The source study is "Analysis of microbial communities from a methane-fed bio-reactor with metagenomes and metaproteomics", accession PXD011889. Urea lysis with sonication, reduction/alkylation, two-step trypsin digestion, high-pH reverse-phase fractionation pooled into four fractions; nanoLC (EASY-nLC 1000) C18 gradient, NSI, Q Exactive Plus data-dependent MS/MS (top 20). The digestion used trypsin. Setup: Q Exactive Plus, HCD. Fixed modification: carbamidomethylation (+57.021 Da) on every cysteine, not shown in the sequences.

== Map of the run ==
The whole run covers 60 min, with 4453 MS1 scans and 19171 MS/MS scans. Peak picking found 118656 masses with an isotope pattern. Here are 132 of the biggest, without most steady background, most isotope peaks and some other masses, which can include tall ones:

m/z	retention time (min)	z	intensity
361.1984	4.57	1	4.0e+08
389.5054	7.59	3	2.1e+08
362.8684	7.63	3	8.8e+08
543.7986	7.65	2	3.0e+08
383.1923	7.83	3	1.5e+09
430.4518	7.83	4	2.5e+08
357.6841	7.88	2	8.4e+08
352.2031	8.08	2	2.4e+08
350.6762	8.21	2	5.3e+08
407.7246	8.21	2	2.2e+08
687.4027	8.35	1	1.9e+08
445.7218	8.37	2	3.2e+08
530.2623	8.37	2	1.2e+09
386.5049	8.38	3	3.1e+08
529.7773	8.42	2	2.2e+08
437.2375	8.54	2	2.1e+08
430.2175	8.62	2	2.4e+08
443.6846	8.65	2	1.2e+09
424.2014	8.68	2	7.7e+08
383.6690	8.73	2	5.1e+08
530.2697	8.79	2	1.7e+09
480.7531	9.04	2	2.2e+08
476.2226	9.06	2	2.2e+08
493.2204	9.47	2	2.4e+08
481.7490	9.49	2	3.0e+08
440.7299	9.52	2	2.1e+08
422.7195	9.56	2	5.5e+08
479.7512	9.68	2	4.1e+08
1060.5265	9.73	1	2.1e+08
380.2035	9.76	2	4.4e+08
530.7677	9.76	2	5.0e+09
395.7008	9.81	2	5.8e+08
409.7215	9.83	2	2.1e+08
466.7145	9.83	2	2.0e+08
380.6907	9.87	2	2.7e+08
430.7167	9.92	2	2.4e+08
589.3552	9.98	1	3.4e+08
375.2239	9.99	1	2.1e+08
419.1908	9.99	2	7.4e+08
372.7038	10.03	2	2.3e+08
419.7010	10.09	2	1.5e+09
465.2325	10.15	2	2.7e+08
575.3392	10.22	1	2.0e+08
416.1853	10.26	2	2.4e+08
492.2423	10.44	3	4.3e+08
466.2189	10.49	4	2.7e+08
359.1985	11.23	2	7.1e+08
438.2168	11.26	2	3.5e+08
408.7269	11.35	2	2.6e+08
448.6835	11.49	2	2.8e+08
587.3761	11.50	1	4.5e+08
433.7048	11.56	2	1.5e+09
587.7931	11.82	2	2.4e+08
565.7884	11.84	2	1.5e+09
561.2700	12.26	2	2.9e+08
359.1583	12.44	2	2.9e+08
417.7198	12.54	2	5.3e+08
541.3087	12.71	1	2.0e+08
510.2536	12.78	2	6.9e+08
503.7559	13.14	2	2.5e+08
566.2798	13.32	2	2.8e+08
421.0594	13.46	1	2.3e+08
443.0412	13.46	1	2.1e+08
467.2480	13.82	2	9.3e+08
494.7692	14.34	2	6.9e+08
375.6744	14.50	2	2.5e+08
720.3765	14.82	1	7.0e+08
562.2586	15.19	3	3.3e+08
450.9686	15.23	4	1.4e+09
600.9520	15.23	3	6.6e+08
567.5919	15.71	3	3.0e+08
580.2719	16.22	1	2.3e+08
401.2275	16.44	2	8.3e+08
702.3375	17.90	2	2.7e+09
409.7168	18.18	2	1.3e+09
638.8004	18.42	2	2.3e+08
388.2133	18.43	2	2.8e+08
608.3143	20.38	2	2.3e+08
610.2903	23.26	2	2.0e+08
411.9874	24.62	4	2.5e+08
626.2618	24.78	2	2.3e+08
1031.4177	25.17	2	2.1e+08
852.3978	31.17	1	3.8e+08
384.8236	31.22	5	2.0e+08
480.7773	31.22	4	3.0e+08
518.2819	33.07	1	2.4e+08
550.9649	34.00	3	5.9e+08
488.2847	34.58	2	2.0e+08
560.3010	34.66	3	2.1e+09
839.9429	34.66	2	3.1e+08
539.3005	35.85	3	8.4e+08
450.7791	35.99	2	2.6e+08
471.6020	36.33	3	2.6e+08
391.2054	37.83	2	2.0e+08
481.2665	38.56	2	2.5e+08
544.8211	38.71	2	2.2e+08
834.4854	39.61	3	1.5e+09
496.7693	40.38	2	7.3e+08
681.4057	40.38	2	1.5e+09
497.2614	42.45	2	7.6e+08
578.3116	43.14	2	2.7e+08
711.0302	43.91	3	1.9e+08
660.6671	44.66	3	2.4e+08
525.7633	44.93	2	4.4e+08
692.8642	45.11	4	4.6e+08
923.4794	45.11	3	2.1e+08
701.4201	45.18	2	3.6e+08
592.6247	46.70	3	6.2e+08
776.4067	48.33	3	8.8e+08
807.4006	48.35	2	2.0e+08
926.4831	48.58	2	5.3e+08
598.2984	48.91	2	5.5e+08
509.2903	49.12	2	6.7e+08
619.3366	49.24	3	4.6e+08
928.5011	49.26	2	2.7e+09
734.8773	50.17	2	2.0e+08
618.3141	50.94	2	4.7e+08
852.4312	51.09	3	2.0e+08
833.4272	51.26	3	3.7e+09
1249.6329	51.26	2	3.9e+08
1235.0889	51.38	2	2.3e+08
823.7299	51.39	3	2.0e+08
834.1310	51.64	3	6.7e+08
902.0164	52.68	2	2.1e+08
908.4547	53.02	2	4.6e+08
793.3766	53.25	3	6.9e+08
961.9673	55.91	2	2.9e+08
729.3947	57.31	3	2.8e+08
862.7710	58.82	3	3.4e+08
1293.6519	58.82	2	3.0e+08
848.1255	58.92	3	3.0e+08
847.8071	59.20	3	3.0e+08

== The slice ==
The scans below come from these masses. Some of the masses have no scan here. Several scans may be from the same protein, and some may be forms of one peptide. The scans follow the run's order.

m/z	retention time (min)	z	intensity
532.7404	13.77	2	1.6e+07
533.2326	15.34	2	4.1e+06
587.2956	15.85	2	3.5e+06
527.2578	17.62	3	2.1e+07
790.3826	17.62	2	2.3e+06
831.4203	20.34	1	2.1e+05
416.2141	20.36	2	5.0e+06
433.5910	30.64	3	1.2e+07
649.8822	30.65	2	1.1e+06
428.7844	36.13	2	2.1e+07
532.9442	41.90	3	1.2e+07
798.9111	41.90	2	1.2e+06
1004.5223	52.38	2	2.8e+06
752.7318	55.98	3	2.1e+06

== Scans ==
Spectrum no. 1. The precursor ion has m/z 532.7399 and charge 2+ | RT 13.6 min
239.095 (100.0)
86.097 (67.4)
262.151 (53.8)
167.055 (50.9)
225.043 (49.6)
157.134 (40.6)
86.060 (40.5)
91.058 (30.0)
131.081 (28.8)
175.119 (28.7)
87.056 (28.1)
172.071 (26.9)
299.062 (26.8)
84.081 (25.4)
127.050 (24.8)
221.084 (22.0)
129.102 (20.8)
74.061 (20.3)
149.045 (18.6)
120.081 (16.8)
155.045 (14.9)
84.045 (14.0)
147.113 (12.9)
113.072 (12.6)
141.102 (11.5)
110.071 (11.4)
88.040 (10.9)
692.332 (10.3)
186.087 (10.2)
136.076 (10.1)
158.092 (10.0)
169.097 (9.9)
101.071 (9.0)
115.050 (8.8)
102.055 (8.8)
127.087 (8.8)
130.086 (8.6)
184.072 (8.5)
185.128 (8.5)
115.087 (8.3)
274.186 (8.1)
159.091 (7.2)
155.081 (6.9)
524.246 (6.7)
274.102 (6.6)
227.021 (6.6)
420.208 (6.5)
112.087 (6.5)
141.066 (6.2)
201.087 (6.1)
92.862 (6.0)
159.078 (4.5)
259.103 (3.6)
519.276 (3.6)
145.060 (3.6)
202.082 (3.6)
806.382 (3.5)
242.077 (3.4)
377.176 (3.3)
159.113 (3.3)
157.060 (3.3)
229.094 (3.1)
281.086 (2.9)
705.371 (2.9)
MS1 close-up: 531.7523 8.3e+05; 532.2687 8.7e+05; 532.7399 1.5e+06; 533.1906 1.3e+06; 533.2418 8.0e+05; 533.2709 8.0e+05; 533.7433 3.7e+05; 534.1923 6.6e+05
Peak labels:
y1 +R 175.119
y2 +S 262.151
y3 +D 377.176
y4 +F 524.246
y6 +PA 692.332
y8 +GG 806.382
b2 +GN 172.071
b3 +S 259.103
y1-NH3 158.092
b2-NH3 155.045
b3-NH3 242.077
Imm-N 87.056
Imm-D 88.040
Imm-R-NH3 112.087
Imm-F 120.081
Top candidate: GNSGGPAFDSR, 99%

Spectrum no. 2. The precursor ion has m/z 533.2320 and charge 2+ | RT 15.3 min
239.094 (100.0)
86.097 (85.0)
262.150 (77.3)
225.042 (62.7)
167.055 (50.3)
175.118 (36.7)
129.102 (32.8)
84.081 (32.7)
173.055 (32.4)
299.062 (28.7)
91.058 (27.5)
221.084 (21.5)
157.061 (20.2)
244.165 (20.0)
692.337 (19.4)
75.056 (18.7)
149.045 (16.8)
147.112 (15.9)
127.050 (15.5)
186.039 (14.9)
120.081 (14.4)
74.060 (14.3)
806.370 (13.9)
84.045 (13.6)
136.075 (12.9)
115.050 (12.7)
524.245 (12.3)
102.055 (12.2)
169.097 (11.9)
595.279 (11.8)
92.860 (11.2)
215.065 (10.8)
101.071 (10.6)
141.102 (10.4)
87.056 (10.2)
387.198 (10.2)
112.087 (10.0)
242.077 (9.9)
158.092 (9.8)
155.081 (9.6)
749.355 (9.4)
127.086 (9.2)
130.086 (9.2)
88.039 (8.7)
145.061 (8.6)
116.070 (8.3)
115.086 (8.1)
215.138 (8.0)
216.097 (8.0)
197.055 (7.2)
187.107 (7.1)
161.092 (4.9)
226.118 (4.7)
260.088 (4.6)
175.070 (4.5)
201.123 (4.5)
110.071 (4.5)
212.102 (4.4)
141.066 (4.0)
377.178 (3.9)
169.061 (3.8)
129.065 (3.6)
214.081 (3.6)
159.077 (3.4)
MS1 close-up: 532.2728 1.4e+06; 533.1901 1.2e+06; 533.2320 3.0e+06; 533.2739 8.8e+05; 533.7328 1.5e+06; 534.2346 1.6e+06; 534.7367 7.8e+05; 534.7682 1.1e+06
Compared with scan 1, the neutral mass is about 0.98 Da heavier. Shared peaks include scan 1's y1, y2, y3, y4, y6 and y8. Shifted by that mass: scan 1's b2 to 173.055, b3 to 260.088.
Peak labels:
y1 +R 175.118
y2 +S 262.150
y3 +D 377.178
y4 +F 524.245
y5 +A 595.279
y6 +P 692.337
y7 +G 749.355
y8 +G 806.370
b2 +GN[+0.9840] 173.055
b3 +S 260.088
y1-NH3 158.092
b3-H2O 242.077
a2 145.061
int GGP 212.102
int GPA 226.118
Imm-D 88.039
Imm-R-NH3 112.087
Imm-F 120.081
Top candidate: GN[+0.9840]SGGPAFDSR, 99%

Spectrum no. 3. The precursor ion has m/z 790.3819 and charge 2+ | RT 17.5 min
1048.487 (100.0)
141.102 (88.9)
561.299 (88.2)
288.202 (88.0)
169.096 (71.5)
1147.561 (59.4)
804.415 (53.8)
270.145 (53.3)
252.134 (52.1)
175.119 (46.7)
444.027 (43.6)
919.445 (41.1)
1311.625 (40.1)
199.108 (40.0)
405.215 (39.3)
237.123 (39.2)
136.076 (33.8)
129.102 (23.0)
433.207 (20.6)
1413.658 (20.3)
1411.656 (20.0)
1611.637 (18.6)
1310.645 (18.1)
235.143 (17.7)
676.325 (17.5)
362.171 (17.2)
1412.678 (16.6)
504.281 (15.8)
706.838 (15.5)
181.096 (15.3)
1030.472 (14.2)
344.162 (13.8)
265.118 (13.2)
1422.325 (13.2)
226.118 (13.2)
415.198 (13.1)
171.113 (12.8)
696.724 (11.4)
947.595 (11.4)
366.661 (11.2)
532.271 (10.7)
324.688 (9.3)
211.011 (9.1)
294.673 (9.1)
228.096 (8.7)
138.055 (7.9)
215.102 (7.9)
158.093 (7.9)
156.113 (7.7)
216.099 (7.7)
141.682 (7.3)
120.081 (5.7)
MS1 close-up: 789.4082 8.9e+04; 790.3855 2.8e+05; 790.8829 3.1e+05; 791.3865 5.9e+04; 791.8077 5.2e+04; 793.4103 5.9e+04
Peak labels:
y1 +R 175.119
y2 +L 288.202
y5 +SGE 561.299
y6 +D 676.325
y7 +K 804.415
y8 +D 919.445
y9 +E 1048.487
y10 +V 1147.561
y12 +TY 1411.656
b2 +AP 169.096
b3 +T 270.145
b4 +Y 433.207
b5 +V 532.271
y1-NH3 158.093
y9-H2O 1030.472
b3-H2O 252.134
b4-H2O 415.198
a2 141.102
a4 405.215
a5 504.281
int PT-CO 171.113
int PT-H2O 181.096
int PT 199.108
int TY-CO 237.123
int TY 265.118
int PTY-H2O 344.162
int PTY 362.171
Imm-Y 136.076
Top candidate: APTYVEDKDSGELR, 99%

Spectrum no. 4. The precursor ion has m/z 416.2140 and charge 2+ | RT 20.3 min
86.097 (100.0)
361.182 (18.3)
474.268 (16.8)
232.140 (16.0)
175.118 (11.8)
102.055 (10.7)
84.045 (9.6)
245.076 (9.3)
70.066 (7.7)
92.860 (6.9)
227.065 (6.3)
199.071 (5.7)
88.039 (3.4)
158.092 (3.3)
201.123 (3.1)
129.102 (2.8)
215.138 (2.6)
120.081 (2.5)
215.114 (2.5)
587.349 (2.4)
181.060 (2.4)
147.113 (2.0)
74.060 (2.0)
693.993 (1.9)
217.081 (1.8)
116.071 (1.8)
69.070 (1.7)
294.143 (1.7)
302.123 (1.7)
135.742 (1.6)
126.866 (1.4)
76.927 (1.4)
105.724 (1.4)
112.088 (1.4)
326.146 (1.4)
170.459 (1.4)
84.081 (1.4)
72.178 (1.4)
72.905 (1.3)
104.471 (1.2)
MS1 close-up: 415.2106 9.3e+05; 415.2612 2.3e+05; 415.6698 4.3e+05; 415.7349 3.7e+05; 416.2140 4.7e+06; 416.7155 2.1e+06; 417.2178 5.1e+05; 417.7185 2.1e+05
Peak labels:
y1 +R 175.118
y2 +G 232.140
y3 +E 361.182
y4 +L 474.268
y5 +I 587.349
b2 +ED 245.076
y1-NH3 158.092
y2-NH3 215.114
b2-H2O 227.065
a1 102.055
a2 217.081
Imm-E-H2O 84.045
Imm-L/I 86.097
Imm-D 88.039
Imm-R-NH3 112.088
Top candidate: EDILEGR, 85%; else anything else, 15%

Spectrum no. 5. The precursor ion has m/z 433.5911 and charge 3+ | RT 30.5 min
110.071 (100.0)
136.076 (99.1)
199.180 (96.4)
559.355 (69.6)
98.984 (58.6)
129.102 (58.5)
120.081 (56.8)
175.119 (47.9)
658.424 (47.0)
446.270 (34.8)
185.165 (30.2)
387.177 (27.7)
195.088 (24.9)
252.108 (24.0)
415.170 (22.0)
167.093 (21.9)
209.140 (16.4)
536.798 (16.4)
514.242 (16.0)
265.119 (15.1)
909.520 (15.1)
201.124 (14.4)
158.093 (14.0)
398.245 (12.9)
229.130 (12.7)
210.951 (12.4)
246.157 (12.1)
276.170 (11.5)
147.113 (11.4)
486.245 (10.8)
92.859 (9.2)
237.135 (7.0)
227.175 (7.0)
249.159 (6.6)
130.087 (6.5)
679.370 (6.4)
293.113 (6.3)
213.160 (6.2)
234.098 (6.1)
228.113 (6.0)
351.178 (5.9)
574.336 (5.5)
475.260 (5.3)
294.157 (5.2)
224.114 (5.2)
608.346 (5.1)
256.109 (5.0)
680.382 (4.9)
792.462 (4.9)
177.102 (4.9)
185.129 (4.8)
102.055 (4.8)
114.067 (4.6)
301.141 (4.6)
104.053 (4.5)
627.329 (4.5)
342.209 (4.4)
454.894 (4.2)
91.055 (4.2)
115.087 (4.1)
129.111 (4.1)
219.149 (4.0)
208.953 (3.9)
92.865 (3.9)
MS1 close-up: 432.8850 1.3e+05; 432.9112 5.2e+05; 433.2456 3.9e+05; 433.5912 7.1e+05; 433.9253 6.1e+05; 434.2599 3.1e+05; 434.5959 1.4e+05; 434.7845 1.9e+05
Peak labels:
y1 +R 175.119
y2 +A 246.157
y4 +SL 446.270
y5 +I 559.355
y6 +V 658.424
y7(2+) +H 398.245
y9 +GG 909.520
y10(2+) +Y 536.798
b2 +II 227.175
y1-NH3 158.093
y2-NH3 229.130
a2 199.180
int GH-CO 167.093
int LA 185.129
int VI-CO 185.165
int GH 195.088
int IS 201.124
int HV-CO 209.140
int VI 213.160
int HV 237.135
int GGH 252.108
int GHV 294.157
int GGHV 351.178
int YGGH 415.170
Imm-H 110.071
Imm-R 129.111
Imm-Y 136.076
Top candidate: IIYGGHVISLAR, 99%

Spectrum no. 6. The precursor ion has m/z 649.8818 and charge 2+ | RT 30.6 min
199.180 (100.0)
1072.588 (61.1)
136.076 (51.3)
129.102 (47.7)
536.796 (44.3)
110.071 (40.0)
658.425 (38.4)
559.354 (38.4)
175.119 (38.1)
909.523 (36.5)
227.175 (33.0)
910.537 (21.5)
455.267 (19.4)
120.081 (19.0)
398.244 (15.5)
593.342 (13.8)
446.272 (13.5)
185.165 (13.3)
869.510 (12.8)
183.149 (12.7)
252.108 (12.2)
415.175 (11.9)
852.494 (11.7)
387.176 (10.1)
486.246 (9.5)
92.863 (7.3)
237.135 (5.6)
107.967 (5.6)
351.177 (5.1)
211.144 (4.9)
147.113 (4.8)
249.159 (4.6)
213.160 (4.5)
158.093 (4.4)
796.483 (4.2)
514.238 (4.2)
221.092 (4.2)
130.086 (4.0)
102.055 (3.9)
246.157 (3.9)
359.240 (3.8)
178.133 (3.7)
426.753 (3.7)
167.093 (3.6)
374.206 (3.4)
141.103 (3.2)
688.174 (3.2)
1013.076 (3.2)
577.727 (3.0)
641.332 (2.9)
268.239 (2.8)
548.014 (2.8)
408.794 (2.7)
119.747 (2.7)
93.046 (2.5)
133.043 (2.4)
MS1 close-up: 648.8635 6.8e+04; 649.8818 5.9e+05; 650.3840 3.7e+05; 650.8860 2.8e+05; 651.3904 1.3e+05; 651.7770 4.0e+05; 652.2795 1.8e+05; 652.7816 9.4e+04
Same neutral mass as scan 5, in a different charge state and at about the same time. Shared peaks include that scan's y1, y2, y4, y5, y6, y7(2+), y9 and y10(2+).
Peak labels:
y1 +R 175.119
y2 +A 246.157
y3 +L 359.240
y4 +S 446.272
y5 +I 559.354
y6 +V 658.425
y7(2+) +H 398.244
y8 +G 852.494
y8(2+) 426.753
y9 +G 909.523
y9(2+) 455.267
y10 +Y 1072.588
y10(2+) 536.796
y11(2+) +I 593.342
b2 +II 227.175
b6 641.332
y1-NH3 158.093
a2 199.180
int VI-CO 185.165
int VI 213.160
int YG 221.092
int HV 237.135
int GGH 252.108
int GGHV 351.177
Imm-H 110.071
Imm-Y 136.076
Top candidate: IIYGGHVISLAR, 99%

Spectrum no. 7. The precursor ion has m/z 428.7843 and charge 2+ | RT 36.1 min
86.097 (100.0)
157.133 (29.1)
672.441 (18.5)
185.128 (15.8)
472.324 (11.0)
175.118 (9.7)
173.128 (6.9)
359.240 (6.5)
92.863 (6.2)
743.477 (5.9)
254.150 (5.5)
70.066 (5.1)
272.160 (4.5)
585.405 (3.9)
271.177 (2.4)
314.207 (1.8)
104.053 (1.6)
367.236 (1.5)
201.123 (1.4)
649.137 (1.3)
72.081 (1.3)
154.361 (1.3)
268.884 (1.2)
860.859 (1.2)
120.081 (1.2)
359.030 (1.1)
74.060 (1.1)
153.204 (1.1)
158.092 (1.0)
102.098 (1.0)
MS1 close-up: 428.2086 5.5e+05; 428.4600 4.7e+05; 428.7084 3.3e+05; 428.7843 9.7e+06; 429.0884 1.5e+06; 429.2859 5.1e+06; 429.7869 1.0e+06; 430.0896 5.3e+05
Peak labels:
y1 +R 175.118
y3 +AL 359.240
y4 +I 472.324
y5 +I 585.405
y6 +S 672.441
y7 +A 743.477
b2 +LA 185.128
b3 +S 272.160
y1-NH3 158.092
y2-NH3 271.177
b3-H2O 254.150
b4-H2O 367.236
a2 157.133
int SI-CO 173.128
int SI 201.123
int SII 314.207
Imm-L/I 86.097
Top candidate: LASIIALR, 50%; else LASLLALR, 50%

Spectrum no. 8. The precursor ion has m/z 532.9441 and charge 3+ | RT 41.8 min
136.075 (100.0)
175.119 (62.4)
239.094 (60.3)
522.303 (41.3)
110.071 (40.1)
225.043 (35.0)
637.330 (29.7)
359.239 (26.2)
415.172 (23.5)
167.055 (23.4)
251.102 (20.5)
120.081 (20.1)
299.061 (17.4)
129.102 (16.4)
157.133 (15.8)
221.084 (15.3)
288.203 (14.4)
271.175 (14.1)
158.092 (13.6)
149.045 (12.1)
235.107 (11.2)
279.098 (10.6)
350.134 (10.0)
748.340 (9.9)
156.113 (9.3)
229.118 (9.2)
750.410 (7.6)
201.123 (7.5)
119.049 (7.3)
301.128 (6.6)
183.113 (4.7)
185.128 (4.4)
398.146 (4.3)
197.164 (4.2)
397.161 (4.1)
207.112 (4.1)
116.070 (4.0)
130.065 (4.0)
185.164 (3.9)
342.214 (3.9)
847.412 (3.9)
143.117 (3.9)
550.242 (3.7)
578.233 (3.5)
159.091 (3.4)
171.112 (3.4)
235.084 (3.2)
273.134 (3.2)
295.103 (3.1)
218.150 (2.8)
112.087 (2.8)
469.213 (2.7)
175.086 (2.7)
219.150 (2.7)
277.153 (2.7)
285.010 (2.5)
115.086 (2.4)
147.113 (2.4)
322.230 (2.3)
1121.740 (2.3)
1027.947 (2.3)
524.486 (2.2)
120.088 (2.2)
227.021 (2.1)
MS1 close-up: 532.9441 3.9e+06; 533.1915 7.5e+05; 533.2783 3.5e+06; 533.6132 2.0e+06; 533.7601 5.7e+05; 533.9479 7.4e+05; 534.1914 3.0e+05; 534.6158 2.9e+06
Peak labels:
y1 +R 175.119
y2 +I 288.203
y3 +A 359.239
y4 +Y 522.303
y5 +D 637.330
y6 +L 750.410
b3 +YNH 415.172
b4 +Y 578.233
b6 +LG 748.340
b7 +V 847.412
y1-NH3 158.092
y2-NH3 271.175
y3-NH3 342.214
b3-H2O 397.161
b3-NH3 398.146
a4 550.242
int LG-CO 143.117
int AI-CO 157.133
int LG 171.112
int AI 185.128
int LD-CO 201.123
int YA-CO 207.112
int LD 229.118
int YA 235.107
int DY-CO 251.102
int HY-CO 273.134
int YL 277.153
int DY 279.098
int HY 301.128
int DYA 350.134
Imm-H 110.071
Imm-R-NH3 112.087
Imm-Y 136.075
Top candidate: YNHYLGVLDYAIR, 99%

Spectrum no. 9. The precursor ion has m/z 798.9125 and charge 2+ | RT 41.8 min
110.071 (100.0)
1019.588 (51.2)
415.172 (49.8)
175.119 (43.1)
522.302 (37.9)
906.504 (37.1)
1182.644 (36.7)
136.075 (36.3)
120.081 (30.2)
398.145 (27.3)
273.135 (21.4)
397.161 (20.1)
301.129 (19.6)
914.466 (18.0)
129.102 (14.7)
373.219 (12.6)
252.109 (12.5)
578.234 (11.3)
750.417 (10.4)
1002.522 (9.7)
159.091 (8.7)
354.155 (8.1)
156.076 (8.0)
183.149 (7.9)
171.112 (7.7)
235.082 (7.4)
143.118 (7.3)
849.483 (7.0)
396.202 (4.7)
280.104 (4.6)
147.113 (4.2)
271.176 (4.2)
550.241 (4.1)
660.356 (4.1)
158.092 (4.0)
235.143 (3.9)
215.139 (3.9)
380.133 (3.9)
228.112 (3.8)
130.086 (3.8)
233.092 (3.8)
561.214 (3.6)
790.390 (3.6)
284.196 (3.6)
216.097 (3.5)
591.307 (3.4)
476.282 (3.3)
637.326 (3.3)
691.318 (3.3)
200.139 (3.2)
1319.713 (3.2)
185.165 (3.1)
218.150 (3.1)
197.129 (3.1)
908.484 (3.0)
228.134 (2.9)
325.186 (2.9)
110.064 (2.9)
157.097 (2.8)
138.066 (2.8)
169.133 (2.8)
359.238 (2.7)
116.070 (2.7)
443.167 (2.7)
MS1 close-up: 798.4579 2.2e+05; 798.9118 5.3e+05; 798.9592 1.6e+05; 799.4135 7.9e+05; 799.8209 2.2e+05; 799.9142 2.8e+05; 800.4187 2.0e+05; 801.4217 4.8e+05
Same neutral mass as scan 8, at another charge and at about the same time. Recurring here: scan 8's b3, b4, y1, y3, y4, y5 and y6.
Peak labels:
y1 +R 175.119
y3 +AI 359.238
y4 +Y 522.302
y5 +D 637.326
y6 +L 750.417
y7 +V 849.483
y8 +G 906.504
y9 +L 1019.588
y10 +Y 1182.644
y11 +H 1319.713
y11(2+) 660.356
b3 +YNH 415.172
b4 +Y 578.234
b5 +L 691.318
y1-NH3 158.092
y2-NH3 271.176
b3-H2O 397.161
b3-NH3 398.145
b4-NH3 561.214
a4 550.241
p-NH3(2+) 790.390
int GV-CO 129.102
int LG-CO 143.118
int GV 157.097
int LG 171.112
int NH 252.109
int HY-CO 273.135
int HY 301.129
Imm-H 110.071
Imm-Y 136.075
Top candidate: YNHYLGVLDYAIR, 99%

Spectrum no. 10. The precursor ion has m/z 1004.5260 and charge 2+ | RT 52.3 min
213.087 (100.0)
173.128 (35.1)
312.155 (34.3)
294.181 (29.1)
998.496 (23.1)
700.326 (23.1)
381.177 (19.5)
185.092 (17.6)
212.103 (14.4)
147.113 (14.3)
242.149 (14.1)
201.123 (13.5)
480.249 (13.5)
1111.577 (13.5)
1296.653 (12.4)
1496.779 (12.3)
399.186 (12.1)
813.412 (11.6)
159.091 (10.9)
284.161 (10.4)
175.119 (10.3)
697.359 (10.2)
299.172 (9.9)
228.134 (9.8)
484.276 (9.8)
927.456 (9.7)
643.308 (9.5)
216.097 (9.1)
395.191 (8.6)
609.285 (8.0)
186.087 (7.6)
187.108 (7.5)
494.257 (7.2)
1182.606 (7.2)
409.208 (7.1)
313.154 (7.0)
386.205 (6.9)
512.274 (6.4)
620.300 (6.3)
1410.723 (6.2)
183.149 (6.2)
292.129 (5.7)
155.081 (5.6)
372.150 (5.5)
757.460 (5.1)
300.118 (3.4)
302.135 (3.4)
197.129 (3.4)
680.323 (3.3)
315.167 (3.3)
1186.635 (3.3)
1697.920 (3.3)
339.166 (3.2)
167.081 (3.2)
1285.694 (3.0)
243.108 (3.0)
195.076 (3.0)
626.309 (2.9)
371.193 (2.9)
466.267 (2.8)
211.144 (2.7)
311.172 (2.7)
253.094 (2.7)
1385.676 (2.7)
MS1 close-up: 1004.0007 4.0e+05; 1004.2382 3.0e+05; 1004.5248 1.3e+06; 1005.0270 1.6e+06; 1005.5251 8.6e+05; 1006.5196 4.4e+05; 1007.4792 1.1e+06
Peak labels:
y1 +K 147.113
y2 +F 294.181
y3 +D 409.208
y4 +A 480.249
y5 +Y 643.308
y6 +G 700.326
y7 +L 813.412
y8 +N 927.456
y9 +A 998.496
y10 +L 1111.577
y11 +A 1182.606
y12 +N 1296.653
y14 +SL 1496.779
b2 +TV 201.123
b5 +PDV 512.274
b4-H2O 395.191
b5-H2O 494.257
a2 173.128
a5 484.276
int GYA 292.129
int LNA 299.172
int DVS 302.135
int VPD 312.155
int SLN 315.167
int SLNA 386.205
int PDVS 399.186
int PDVSLN 626.309
Top candidate: TVPDVSLNALANLGYADFK, 50%; else TVPDVSLNAIANLGYADFK, 50%

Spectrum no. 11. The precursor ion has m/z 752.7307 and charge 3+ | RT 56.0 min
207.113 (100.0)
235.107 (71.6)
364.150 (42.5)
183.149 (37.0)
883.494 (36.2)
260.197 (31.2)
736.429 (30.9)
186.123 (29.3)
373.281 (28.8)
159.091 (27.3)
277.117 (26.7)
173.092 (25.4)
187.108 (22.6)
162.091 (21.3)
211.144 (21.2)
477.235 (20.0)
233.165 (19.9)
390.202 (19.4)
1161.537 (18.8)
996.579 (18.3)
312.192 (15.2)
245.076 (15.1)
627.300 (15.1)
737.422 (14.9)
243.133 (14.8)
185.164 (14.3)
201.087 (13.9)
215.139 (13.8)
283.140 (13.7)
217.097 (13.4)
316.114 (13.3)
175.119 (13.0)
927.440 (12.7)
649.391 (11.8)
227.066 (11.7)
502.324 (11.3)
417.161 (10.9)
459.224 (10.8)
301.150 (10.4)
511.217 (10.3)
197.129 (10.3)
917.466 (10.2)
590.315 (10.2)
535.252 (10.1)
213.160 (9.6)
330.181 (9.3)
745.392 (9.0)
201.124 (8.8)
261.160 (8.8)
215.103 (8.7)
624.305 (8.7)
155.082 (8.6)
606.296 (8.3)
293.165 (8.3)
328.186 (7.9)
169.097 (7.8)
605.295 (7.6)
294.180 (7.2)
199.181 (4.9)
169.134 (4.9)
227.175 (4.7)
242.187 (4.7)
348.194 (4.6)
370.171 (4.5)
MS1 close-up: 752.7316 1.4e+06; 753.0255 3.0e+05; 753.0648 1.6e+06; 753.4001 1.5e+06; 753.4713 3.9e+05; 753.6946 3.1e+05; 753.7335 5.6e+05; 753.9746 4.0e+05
Peak labels: nothing assigned
Top candidate: none found

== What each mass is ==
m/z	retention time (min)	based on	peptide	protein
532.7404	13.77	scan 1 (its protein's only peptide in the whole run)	GNSGGPAFDSR	Probable periplasmic serine endoprotease DegP-like (A0A3G8M1M2) (rests on one peptide)
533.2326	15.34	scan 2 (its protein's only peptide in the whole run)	GN[+0.9840]SGGPAFDSR	Probable periplasmic serine endoprotease DegP-like (A0A3G8M1M2) (rests on one peptide)
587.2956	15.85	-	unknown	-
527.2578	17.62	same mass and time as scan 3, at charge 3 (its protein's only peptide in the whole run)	APTYVEDKDSGELR	rpmF (rests on one peptide)
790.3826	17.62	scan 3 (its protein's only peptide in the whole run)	APTYVEDKDSGELR	rpmF (rests on one peptide)
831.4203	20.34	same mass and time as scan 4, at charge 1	EDILEGR	ABC transporter substrate-binding protein (A0A3G8M6Q7)
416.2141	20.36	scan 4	EDILEGR	ABC transporter substrate-binding protein (A0A3G8M6Q7)
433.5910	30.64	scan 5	IIYGGHVISLAR	a variant or close relative of Mesaconyl-CoA hydratase (A0A9W6GU99)
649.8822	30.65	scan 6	IIYGGHVISLAR	a variant or close relative of Mesaconyl-CoA hydratase (A0A9W6GU99)
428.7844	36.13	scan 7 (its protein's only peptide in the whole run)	LASIIALR (I or L uncertain)	rplM (rests on one peptide)
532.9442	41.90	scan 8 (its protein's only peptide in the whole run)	YNHYLGVLDYAIR	Outer membrane beta-barrel protein (A0ABX6EMC8) (rests on one peptide)
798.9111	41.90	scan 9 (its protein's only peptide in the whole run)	YNHYLGVLDYAIR	Outer membrane beta-barrel protein (A0ABX6EMC8) (rests on one peptide)
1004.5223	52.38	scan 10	TVPDVSLNALANLGYADFK (I or L uncertain)	Mesaconyl-CoA hydratase (A0A9W6GU99)
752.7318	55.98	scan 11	unknown	-

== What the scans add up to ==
- Scans 5, 6 and 10: 2 peptides of Mesaconyl-CoA hydratase (LMG27198_19960, A0A9W6GU99, Methylocystis echinoides) or of its close relatives.